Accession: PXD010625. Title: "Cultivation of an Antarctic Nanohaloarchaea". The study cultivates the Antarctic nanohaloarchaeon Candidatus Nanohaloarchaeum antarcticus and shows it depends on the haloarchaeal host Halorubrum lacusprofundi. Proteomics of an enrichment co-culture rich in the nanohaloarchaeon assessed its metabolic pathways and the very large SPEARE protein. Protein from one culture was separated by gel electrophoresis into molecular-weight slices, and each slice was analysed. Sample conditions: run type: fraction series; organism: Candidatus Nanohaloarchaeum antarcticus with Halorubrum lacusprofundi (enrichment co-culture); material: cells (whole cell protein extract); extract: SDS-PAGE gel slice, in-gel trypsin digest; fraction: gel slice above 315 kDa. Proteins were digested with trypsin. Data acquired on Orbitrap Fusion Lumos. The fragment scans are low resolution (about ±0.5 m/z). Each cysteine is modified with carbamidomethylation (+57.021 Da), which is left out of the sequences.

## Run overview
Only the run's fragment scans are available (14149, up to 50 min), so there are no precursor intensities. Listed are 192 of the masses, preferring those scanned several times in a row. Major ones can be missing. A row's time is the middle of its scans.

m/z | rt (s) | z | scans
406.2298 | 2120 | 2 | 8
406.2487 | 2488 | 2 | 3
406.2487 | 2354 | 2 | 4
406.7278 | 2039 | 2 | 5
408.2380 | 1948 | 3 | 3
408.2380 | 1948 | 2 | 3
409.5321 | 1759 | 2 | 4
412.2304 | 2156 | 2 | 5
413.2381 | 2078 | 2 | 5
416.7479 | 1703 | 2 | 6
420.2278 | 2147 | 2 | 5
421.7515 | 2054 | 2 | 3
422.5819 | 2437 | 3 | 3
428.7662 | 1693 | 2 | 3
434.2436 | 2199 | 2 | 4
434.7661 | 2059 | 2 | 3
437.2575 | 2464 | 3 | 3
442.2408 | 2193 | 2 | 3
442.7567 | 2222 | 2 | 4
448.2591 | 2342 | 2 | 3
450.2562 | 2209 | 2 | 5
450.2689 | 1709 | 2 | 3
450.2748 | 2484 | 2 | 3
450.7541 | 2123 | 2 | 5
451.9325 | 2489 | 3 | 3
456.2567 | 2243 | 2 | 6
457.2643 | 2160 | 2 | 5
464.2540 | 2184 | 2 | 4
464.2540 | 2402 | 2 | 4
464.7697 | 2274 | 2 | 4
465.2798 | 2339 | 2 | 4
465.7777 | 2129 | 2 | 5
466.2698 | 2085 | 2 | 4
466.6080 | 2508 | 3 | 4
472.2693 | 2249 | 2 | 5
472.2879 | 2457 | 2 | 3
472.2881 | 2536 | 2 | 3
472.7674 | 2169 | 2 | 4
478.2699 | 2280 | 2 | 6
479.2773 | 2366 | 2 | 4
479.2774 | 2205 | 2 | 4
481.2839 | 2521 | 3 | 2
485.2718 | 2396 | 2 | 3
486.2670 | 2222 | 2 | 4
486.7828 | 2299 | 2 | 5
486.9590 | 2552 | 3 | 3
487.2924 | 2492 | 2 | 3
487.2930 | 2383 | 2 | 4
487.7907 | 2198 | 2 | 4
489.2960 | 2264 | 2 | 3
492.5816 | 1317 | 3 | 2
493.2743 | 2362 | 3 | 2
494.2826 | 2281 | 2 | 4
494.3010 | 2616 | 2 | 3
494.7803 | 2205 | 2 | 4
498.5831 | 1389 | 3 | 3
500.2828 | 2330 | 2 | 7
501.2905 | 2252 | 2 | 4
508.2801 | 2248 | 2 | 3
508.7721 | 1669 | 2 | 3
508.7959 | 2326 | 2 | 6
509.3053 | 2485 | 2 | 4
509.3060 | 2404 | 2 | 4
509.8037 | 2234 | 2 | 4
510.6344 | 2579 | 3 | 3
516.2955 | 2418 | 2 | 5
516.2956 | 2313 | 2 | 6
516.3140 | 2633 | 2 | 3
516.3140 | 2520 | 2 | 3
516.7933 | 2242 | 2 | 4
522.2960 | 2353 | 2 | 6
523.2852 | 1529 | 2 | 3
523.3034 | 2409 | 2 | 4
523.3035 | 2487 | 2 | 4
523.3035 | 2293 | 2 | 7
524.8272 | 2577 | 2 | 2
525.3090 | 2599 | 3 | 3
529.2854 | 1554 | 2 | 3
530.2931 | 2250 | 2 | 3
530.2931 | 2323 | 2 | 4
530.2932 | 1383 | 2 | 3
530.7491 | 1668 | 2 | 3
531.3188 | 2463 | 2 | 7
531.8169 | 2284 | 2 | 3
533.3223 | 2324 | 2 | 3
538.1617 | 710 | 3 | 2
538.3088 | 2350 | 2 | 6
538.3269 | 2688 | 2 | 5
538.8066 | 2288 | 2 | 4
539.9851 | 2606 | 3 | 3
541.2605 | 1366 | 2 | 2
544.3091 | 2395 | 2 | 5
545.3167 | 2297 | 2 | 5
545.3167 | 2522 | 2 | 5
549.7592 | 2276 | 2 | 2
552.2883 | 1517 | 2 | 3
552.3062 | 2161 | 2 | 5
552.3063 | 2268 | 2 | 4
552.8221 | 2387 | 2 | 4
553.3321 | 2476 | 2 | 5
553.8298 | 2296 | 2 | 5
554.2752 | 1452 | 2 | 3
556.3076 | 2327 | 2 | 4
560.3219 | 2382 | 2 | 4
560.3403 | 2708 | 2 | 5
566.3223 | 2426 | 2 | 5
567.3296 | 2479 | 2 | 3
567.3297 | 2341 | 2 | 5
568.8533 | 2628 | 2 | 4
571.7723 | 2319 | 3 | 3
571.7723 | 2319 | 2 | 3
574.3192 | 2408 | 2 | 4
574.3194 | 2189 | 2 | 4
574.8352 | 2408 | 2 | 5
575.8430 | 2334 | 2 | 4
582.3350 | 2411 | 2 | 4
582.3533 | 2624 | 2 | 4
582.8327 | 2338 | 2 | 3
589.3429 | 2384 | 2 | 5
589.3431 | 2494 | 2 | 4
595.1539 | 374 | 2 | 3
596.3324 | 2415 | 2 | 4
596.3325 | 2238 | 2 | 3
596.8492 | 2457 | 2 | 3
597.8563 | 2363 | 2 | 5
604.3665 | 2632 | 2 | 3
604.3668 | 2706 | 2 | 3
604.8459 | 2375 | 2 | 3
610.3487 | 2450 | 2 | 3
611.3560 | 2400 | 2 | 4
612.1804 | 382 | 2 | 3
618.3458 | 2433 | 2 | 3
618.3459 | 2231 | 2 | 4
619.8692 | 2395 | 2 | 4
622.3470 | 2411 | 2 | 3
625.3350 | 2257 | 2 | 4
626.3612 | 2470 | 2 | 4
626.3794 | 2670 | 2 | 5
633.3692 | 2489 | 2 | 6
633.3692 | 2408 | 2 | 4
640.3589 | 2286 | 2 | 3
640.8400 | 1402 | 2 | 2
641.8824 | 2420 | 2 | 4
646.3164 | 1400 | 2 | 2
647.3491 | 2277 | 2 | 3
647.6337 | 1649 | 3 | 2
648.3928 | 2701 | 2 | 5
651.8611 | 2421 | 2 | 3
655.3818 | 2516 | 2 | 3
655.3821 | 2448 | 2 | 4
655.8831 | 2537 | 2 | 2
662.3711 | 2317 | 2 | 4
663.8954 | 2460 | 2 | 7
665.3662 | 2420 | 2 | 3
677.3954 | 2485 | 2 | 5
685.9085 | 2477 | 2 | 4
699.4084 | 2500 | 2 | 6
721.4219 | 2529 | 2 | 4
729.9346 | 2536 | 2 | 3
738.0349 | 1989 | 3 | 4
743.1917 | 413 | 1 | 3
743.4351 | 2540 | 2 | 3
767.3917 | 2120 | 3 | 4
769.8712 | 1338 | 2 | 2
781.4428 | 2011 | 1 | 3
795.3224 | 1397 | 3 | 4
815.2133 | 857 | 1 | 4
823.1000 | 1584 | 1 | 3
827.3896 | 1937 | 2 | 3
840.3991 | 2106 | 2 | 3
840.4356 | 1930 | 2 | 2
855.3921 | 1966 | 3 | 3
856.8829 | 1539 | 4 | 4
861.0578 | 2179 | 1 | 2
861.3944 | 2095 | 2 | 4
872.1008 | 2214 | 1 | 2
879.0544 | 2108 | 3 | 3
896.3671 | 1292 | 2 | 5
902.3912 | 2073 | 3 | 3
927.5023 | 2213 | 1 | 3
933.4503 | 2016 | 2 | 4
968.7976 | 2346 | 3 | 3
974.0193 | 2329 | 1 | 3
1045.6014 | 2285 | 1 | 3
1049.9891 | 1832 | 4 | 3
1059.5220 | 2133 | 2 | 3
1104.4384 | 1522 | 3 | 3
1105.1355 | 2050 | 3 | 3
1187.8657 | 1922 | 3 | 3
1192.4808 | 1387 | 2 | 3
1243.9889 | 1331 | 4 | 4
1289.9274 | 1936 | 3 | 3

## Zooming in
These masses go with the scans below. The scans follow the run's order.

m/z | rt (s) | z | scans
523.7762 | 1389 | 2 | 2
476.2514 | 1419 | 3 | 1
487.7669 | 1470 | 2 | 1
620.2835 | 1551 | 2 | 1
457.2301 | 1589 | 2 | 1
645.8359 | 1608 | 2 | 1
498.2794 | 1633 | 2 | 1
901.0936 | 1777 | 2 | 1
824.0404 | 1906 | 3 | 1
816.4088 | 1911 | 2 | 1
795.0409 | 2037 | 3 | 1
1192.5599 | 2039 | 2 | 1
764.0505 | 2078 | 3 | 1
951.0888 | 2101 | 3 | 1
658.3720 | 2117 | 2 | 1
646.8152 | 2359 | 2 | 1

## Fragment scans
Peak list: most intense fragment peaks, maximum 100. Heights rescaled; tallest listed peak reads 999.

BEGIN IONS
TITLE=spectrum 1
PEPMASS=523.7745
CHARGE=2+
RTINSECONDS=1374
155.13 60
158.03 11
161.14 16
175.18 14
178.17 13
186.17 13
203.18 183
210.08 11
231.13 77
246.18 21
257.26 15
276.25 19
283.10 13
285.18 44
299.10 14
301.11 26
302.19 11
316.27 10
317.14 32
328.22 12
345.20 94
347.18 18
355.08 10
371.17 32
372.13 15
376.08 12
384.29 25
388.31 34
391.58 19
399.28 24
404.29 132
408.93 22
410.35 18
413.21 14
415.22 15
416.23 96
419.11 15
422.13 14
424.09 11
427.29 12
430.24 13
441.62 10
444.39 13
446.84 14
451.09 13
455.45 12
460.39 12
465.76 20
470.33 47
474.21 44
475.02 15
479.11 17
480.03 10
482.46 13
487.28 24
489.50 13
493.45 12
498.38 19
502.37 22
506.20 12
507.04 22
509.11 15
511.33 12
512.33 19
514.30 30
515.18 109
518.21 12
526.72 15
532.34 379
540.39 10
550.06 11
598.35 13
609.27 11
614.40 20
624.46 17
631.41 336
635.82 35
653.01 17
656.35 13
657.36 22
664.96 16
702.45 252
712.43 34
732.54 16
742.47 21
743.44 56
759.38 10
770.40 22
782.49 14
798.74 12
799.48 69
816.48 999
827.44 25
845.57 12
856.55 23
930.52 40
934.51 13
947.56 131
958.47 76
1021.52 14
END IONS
Sequence: VMNAVQGATR (0.99)
Interpreted peaks:
m/z 816.48: y8
m/z 532.34: y5
m/z 631.41: y6
m/z 702.45: y7
m/z 203.18: a2
m/z 404.29: y4
m/z 947.56: y9
m/z 416.23: b4
m/z 345.20: b3
m/z 231.13: b2
m/z 799.48: y8-17
m/z 743.44: a8
m/z 474.21: y9^2+
m/z 930.52: y9-17
m/z 388.31: a4
m/z 317.14: a3
m/z 514.30: y5-18
m/z 399.28: b4-17
m/z 487.28: a5
m/z 408.93: y8^2+
m/z 614.40: y6-17

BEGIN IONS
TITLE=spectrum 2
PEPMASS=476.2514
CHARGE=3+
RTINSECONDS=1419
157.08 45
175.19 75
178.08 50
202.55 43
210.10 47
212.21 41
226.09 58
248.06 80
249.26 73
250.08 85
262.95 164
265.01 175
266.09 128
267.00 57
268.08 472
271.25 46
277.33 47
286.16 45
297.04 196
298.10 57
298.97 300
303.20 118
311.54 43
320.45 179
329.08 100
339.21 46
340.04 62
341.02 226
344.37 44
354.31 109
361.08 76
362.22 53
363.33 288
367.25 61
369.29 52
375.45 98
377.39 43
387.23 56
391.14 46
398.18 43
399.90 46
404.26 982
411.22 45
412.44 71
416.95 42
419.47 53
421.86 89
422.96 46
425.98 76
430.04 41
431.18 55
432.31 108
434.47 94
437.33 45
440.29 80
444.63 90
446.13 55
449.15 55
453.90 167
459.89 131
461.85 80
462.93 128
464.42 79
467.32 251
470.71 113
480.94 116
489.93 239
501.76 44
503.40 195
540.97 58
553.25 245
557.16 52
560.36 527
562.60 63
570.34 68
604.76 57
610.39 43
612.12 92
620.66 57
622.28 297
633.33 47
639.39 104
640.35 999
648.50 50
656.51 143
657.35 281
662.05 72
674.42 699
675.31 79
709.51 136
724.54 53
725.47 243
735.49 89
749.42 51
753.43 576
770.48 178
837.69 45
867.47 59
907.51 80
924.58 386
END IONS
Sequence: SPRPDSLNGVTQR (0.99)
Interpreted peaks:
m/z 640.35: b6
m/z 404.26: y3
m/z 674.42: y6
m/z 753.43: b7
m/z 560.36: y5
m/z 924.58: b9
m/z 622.28: y11^2+ or b6-18
m/z 657.35: y6-17
m/z 553.25: b5
m/z 503.40: y4 or b10-18^2+
m/z 770.48: y7-17
m/z 453.90: b9-18^2+
m/z 462.93: b9^2+
m/z 303.20: y2
m/z 434.47: b8^2+
m/z 675.31: y6 isotope
m/z 175.19: y1
m/z 867.47: b8
m/z 387.23: y3-17
m/z 286.16: y2-17

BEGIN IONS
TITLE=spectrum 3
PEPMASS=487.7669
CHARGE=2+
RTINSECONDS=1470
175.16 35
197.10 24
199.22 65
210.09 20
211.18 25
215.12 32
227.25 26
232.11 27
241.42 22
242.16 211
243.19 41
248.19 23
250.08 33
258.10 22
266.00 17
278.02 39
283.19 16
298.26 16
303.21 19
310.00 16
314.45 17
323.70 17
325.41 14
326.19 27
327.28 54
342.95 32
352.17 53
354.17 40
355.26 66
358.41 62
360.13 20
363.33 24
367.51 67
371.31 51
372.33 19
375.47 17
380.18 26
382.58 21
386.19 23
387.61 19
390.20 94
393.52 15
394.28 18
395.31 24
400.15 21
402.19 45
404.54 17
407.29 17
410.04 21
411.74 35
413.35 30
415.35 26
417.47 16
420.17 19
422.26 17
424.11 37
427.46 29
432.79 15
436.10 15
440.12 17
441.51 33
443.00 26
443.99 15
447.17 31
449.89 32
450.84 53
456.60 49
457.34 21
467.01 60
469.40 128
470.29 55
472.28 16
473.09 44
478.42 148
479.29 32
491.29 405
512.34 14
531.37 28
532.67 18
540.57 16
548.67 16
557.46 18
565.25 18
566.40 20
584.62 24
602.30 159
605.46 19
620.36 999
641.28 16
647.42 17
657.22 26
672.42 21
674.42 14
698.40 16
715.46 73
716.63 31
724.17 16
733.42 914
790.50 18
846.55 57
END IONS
Sequence: GAIIETSAGR (0.99)
Interpreted peaks:
m/z 620.36: y6
m/z 733.42: y7
m/z 491.29: y5
m/z 242.16: b3
m/z 602.30: y6-18
m/z 390.20: y4
m/z 355.26: b4
m/z 846.55: y8
m/z 327.28: a4
m/z 175.16: y1
m/z 215.12: y2-17
m/z 232.11: y2
m/z 672.42: b7

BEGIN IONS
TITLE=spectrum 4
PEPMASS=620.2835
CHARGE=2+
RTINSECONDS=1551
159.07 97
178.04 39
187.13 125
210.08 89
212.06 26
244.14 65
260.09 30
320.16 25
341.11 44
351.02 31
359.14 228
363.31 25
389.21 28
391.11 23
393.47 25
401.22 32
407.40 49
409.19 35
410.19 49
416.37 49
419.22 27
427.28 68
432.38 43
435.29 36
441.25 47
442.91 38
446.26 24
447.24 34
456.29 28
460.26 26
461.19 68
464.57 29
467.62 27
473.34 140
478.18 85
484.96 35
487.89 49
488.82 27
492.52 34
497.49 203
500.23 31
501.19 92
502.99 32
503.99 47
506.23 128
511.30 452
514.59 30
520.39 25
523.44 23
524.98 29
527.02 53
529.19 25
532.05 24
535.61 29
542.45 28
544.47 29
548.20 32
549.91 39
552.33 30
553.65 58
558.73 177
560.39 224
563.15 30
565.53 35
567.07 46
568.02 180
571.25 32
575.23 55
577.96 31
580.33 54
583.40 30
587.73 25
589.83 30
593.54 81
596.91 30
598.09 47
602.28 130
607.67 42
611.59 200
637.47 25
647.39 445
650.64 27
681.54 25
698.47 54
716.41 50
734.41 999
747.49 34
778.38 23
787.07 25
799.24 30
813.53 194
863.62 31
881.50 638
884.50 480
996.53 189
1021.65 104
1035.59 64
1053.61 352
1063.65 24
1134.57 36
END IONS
Sequence: DAGDFSSSGGAIR (0.99)
Interpreted peaks:
m/z 734.41: y8
m/z 881.50: y9
m/z 647.39: y7
m/z 1053.61: y11
m/z 359.14: b4
m/z 560.39: y6
m/z 611.59: parent-18^2+
m/z 996.53: y10
m/z 473.34: y5
m/z 506.23: b5
m/z 187.13: b2
m/z 159.07: a2
m/z 478.18: a5
m/z 244.14: b3
m/z 1035.59: y11-18
m/z 575.23: b6-18
m/z 716.41: y8-18
m/z 416.37: y4
m/z 341.11: b4-18
m/z 456.29: y5-17
m/z 542.45: y6-18

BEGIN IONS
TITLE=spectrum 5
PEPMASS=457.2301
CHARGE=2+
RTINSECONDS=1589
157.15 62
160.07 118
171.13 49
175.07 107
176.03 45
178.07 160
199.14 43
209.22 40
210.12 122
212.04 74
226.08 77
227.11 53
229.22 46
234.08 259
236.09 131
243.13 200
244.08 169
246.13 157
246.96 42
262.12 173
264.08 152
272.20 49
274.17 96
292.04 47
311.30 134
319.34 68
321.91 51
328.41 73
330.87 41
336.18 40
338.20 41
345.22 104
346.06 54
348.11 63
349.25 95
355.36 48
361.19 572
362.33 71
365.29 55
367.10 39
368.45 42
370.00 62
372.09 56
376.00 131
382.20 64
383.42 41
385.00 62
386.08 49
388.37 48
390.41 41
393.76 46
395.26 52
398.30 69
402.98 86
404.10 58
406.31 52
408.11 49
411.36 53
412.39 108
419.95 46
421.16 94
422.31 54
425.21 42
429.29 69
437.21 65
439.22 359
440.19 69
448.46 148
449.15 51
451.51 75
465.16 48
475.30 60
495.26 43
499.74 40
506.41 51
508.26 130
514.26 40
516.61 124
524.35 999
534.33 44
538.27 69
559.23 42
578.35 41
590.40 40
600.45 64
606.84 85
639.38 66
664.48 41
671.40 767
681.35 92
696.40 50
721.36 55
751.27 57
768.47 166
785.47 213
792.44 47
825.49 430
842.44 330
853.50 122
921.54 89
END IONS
Sequence: AGNFYSVR (0.98)
Interpreted peaks:
m/z 524.35: y4
m/z 671.40: y5
m/z 361.19: y3
m/z 842.44: y7
m/z 785.47: y6
m/z 243.13: b3
m/z 448.46: parent-18^2+
m/z 175.07: y1
m/z 274.17: y2
m/z 226.08: b3-17
m/z 362.33: y3 isotope
m/z 157.15: y1-18
m/z 721.36: b7-18

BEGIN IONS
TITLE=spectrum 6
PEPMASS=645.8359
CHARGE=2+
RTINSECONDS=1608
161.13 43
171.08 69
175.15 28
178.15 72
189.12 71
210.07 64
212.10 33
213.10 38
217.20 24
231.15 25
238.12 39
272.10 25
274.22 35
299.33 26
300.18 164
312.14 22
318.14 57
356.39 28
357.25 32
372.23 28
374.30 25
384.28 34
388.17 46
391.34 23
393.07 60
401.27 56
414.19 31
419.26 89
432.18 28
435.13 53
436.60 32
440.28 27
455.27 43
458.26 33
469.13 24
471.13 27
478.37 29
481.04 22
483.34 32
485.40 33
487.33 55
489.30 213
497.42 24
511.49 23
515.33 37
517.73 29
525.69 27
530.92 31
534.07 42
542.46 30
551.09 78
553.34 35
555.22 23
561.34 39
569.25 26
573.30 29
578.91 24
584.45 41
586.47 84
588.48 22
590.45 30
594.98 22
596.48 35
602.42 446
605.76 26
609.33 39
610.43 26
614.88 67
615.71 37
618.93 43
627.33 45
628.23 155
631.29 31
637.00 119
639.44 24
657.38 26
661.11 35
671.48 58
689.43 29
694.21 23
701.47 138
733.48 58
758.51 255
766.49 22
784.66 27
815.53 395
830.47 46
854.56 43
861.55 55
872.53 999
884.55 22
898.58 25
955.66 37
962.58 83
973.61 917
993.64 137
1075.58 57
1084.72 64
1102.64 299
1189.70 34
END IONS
Sequence: TSETGGGVLTNVR (0.99)
Interpreted peaks:
m/z 872.53: y9
m/z 973.61: y10
m/z 602.42: y5
m/z 815.53: y8
m/z 1102.64: y11
m/z 758.51: y7
m/z 489.30: y4
m/z 300.18: b3-18
m/z 701.47: y6
m/z 637.00: parent-18^2+
m/z 419.26: b4
m/z 586.47: y12-18^2+
m/z 189.12: b2
m/z 171.08: b2-18
m/z 1084.72: y11-18
m/z 318.14: b3
m/z 401.27: b4-18
m/z 161.13: a2
m/z 854.56: y9-18
m/z 955.66: y10-18
m/z 515.33: b6-18
m/z 274.22: y2
m/z 1189.70: y12
m/z 458.26: b5-18
m/z 689.43: b8
m/z 175.15: y1

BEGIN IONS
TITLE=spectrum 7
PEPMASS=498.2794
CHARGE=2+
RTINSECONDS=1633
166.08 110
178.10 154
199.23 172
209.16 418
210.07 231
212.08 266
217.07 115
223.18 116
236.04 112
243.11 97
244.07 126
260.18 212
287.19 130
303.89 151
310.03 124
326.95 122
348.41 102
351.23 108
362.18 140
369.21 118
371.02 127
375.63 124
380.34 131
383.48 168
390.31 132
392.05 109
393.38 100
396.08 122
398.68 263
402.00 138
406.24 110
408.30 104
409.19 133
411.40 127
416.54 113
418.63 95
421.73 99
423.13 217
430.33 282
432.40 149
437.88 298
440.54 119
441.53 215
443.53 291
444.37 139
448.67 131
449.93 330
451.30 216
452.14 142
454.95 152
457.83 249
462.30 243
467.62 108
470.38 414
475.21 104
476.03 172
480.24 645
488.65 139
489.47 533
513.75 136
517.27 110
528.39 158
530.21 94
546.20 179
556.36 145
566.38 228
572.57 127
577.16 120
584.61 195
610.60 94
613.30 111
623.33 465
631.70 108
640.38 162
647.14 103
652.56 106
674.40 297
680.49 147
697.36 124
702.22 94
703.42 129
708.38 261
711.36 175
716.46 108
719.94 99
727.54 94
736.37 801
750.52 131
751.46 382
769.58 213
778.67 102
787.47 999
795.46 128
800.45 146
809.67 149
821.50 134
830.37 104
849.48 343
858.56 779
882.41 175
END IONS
Sequence: HALEDGLLK (0.99)
Interpreted peaks:
m/z 787.47: y7
m/z 736.37: b7
m/z 858.56: y8
m/z 489.47: parent-18^2+
m/z 623.33: b6
m/z 209.16: b2
m/z 849.48: b8
m/z 674.40: y6
m/z 430.33: y4
m/z 566.38: b5
m/z 451.30: b4
m/z 260.18: y2

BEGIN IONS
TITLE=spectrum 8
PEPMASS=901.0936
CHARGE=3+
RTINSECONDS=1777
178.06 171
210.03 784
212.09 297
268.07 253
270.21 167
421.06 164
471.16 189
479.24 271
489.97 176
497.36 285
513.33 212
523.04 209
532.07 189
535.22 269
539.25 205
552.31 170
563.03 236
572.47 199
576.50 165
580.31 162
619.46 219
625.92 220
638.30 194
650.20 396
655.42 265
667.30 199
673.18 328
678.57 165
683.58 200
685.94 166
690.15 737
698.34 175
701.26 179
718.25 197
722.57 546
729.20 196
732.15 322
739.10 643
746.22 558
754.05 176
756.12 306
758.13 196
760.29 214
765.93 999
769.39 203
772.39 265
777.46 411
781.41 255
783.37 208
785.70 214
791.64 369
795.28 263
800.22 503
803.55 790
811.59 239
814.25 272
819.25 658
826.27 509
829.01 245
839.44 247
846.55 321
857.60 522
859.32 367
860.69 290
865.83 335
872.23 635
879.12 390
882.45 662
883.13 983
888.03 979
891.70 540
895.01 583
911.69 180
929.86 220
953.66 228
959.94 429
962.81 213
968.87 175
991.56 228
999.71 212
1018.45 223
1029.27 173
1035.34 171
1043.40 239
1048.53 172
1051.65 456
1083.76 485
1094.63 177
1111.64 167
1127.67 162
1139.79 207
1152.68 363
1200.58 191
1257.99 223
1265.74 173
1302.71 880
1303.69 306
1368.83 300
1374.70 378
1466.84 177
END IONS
Sequence: unidentified

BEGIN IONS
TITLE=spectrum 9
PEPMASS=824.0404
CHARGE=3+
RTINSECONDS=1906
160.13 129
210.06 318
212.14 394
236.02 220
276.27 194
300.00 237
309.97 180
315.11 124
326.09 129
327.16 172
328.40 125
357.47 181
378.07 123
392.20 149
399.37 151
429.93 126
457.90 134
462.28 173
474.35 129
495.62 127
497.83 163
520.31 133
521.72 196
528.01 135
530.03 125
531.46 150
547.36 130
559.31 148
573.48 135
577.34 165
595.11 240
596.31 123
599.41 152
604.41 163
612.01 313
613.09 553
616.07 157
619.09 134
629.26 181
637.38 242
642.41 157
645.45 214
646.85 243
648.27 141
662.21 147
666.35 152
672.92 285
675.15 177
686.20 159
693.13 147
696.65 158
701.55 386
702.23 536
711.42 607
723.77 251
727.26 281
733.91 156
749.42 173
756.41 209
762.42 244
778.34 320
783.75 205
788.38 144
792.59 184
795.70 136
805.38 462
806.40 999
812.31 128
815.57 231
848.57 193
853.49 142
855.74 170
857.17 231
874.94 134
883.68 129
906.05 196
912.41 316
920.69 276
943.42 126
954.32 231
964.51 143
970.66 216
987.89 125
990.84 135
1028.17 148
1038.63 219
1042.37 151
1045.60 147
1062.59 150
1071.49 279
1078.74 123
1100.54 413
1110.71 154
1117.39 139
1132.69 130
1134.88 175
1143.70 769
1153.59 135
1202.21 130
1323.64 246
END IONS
Sequence: ALSGSDVQEMEGLDGKEFDADTR (0.99)
Interpreted peaks:
m/z 1143.70: y21^2+
m/z 1071.49: y19^2+
m/z 1323.64: y12
m/z 857.17: y15^2+
m/z 1038.63: y9
m/z 970.66: y17^2+
m/z 276.27: y2
m/z 792.59: y14^2+
m/z 462.28: y4
m/z 577.34: y5
m/z 1028.17: y18^2+
m/z 662.21: y12^2+
m/z 853.49: y7
m/z 1153.59: y10

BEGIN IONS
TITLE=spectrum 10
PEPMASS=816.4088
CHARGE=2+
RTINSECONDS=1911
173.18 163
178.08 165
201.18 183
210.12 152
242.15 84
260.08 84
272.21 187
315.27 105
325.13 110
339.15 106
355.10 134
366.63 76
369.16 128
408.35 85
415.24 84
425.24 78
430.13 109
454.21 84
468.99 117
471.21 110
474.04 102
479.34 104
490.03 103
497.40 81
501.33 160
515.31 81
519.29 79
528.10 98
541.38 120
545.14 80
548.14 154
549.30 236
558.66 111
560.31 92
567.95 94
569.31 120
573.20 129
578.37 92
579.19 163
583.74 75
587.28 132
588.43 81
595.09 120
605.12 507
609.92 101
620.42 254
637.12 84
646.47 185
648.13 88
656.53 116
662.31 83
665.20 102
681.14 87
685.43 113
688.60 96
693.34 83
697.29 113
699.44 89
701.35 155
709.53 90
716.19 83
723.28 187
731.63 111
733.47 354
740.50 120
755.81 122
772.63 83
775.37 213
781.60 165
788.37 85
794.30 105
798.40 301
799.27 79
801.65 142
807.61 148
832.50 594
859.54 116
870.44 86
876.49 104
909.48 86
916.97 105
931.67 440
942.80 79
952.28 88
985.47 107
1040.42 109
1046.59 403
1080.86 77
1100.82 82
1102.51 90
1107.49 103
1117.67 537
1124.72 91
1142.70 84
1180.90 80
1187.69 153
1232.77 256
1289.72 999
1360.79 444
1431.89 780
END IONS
Sequence: TVAAGDADVVLAGGMER (0.99)
Interpreted peaks:
m/z 1289.72: y13
m/z 1431.89: y15
m/z 832.50: y8
m/z 1117.67: y11
m/z 1360.79: y14
m/z 931.67: y9
m/z 1046.59: y10
m/z 733.47: y7
m/z 1232.77: y12
m/z 620.42: y6
m/z 549.30: y5
m/z 272.21: b3
m/z 201.18: b2
m/z 173.18: a2
m/z 701.35: b8
m/z 807.61: parent-18^2+
m/z 315.27: a4
m/z 681.14: y14^2+
m/z 515.31: b6
m/z 497.40: b6-18

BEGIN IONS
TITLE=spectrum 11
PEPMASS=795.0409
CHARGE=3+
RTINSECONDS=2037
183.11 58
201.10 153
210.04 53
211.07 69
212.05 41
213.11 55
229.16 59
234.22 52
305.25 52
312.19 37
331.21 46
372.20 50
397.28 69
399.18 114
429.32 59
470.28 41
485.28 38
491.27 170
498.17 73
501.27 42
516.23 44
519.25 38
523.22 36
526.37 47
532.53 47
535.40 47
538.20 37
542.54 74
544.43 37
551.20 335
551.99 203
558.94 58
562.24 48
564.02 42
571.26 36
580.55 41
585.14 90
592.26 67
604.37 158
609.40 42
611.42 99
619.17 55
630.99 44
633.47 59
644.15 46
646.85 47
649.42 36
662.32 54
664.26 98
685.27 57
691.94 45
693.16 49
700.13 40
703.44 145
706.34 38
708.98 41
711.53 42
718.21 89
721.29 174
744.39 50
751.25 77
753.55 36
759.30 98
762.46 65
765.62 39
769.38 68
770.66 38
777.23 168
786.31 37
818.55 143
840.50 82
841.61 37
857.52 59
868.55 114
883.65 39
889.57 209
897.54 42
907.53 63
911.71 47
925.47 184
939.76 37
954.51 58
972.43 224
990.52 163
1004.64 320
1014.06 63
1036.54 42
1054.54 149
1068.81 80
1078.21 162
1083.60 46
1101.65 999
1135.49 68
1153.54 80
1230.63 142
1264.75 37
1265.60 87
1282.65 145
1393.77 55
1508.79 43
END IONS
Sequence: EVEGFGKQDYEPDADVLWASK (0.99)
Interpreted peaks:
m/z 1101.65: y10
m/z 551.20: y10^2+
m/z 1004.64: y9
m/z 972.43: b9-18
m/z 889.57: y8
m/z 491.27: y4
m/z 990.52: b9
m/z 1078.21: y19^2+
m/z 604.37: y5
m/z 1282.65: b11
m/z 703.44: y6
m/z 818.55: y7
m/z 1230.63: y11
m/z 1265.60: b11-17
m/z 1153.54: b10
m/z 397.28: b4-18
m/z 229.16: b2
m/z 857.52: b8-18
m/z 1393.77: y12
m/z 305.25: y3
m/z 234.22: y2
m/z 562.24: b5
m/z 1083.60: y10-18
m/z 1508.79: y13

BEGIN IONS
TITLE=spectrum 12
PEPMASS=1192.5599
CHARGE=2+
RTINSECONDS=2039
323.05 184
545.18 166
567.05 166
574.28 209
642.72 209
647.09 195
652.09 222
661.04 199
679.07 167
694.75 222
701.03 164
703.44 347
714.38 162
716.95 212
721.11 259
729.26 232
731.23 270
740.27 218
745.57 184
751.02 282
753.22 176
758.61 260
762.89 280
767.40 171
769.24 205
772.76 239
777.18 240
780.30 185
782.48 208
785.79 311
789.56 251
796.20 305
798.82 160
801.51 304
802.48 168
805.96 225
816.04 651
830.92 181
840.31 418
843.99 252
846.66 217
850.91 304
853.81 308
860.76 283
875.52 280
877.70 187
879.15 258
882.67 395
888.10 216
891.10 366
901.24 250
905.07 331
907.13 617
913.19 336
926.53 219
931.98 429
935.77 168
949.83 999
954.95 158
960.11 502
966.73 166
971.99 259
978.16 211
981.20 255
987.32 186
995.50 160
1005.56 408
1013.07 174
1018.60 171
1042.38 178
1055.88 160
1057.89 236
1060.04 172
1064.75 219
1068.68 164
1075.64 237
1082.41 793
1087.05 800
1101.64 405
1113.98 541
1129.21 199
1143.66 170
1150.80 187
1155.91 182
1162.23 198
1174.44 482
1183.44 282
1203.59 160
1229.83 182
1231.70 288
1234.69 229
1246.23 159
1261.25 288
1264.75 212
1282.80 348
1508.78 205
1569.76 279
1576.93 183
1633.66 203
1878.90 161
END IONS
Sequence: no peptide assigned

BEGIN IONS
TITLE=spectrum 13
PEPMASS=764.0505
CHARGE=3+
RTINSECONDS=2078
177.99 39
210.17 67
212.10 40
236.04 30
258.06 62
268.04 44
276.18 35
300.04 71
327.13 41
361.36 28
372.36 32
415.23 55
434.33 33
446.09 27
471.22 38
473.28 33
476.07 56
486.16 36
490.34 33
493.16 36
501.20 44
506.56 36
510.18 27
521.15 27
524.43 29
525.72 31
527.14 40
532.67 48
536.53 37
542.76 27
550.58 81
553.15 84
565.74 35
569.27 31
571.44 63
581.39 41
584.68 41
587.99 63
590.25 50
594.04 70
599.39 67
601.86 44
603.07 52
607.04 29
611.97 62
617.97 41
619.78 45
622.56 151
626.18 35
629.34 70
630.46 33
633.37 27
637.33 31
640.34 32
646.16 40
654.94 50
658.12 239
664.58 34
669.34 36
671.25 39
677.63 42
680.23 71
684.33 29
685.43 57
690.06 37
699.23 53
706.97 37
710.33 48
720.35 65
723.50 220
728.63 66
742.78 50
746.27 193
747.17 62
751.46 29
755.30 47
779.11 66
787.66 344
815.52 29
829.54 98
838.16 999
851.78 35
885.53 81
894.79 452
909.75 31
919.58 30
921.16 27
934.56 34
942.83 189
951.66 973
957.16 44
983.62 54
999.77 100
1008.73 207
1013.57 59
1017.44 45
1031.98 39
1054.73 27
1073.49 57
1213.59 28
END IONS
Sequence: GSMLNLTQMAGSVGQQAVRGER (0.99)
Interpreted peaks:
m/z 838.16: y16^2+ or b17^2+
m/z 951.66: y18^2+
m/z 894.79: y17^2+
m/z 787.66: y15^2+
m/z 658.12: y13^2+
m/z 723.50: y14^2+
m/z 942.83: y18-18^2+ or y18-17^2+
m/z 622.56: y12^2+
m/z 553.15: b11^2+ or y16-18^3+
m/z 550.58: y10^2+
m/z 885.53: y17-18^2+
m/z 276.18: b3
m/z 815.52: y7

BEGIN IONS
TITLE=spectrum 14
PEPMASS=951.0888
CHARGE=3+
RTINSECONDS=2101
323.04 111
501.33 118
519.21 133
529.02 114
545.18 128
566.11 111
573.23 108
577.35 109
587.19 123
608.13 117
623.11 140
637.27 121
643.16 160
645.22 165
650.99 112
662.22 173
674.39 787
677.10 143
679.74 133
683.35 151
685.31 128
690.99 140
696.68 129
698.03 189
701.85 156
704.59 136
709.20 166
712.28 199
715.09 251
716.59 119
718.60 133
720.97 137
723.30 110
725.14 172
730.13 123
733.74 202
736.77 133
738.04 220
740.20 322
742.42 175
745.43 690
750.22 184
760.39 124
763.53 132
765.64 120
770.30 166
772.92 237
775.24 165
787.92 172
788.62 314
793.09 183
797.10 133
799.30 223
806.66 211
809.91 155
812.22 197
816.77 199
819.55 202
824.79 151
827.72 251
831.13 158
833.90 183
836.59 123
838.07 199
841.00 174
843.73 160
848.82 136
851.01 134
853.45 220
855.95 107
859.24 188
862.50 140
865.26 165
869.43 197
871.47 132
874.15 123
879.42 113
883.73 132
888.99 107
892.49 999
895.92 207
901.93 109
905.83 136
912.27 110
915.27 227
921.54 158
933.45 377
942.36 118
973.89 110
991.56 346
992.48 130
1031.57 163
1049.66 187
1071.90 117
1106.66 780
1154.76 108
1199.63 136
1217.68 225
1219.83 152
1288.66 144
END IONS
Sequence: SSSADADGDADGPAAGTDAIDVFAPATTER (0.99)
Interpreted peaks:
m/z 892.49: y8
m/z 674.39: y6
m/z 1106.66: y10
m/z 745.43: y7
m/z 991.56: y9
m/z 853.45: y17^2+
m/z 519.21: b6
m/z 901.93: y18^2+
m/z 577.35: y5

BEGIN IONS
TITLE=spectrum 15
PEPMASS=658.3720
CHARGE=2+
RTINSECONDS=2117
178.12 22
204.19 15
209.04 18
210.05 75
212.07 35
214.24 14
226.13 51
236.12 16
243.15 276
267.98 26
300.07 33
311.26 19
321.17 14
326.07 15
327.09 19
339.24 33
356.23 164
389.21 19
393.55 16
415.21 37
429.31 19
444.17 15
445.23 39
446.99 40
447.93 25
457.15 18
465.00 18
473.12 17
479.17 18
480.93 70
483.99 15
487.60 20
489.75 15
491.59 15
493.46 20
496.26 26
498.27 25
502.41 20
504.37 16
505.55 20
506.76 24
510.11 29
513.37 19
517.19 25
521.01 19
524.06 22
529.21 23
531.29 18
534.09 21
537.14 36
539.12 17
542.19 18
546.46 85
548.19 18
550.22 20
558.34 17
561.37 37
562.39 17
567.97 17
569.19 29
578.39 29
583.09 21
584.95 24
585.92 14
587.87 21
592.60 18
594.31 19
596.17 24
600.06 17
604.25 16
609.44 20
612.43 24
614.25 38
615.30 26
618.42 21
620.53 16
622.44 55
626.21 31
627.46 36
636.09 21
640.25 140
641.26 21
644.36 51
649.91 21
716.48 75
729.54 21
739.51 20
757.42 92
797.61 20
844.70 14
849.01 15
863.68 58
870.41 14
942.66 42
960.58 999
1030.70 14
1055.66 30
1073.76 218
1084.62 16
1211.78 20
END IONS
Sequence: NQLPFGITQIGK (0.99)
Interpreted peaks:
m/z 960.58: y9
m/z 243.15: b2
m/z 1073.76: y10
m/z 356.23: b3
m/z 640.25: b6-17
m/z 546.46: y5
m/z 716.48: y7
m/z 480.93: y9^2+
m/z 863.68: y8
m/z 226.13: b2-17
m/z 942.66: y9-18
m/z 445.23: y4
m/z 339.24: b3-17
m/z 1055.66: y10-18
m/z 641.26: b6-17 isotope

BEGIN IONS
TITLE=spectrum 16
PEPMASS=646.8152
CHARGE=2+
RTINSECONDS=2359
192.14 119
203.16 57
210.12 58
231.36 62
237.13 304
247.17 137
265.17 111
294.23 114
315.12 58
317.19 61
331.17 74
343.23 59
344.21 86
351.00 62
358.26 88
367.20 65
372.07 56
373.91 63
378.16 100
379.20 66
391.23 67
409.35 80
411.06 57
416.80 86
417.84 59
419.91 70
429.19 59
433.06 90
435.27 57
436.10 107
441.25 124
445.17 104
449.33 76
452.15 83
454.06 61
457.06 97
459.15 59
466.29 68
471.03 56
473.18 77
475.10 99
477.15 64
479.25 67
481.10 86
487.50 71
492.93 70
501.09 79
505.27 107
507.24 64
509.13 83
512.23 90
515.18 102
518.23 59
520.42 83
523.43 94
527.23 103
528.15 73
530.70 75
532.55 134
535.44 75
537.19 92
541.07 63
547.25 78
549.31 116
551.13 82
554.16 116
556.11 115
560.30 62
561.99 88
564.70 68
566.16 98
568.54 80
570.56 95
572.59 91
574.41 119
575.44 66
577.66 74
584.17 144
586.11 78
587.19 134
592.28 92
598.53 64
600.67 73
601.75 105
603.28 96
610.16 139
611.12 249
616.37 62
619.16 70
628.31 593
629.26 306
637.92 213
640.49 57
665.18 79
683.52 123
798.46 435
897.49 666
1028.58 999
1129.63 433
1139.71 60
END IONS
Sequence: YTMVDELFFK (0.99)
Interpreted peaks:
m/z 1028.58: y8
m/z 897.49: y7
m/z 798.46: y6
m/z 1129.63: y9
m/z 237.13: a2
m/z 637.92: parent-18^2+
m/z 610.16: b5
m/z 247.17: b2-18
m/z 441.25: y3
m/z 683.52: y5
m/z 294.23: y2
m/z 265.17: b2
m/z 378.16: b3-18
m/z 592.28: b5-18
m/z 449.33: y7^2+

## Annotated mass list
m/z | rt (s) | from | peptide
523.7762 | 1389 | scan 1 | VMNAVQGATR
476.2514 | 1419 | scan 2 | SPRPDSLNGVTQR
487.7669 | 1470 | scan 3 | GAIIETSAGR
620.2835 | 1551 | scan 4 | DAGDFSSSGGAIR
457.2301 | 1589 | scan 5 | AGNFYSVR
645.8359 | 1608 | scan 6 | TSETGGGVLTNVR
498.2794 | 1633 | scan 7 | HALEDGLLK
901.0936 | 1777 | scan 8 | unlabelled
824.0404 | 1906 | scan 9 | ALSGSDVQEMEGLDGKEFDADTR
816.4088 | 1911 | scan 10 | TVAAGDADVVLAGGMER
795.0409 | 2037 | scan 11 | EVEGFGKQDYEPDADVLWASK
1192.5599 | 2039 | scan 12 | unlabelled
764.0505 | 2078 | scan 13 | GSMLNLTQMAGSVGQQAVRGER
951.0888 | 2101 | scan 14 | SSSADADGDADGPAAGTDAIDVFAPATTER
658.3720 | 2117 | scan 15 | NQLPFGITQIGK
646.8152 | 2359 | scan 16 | YTMVDELFFK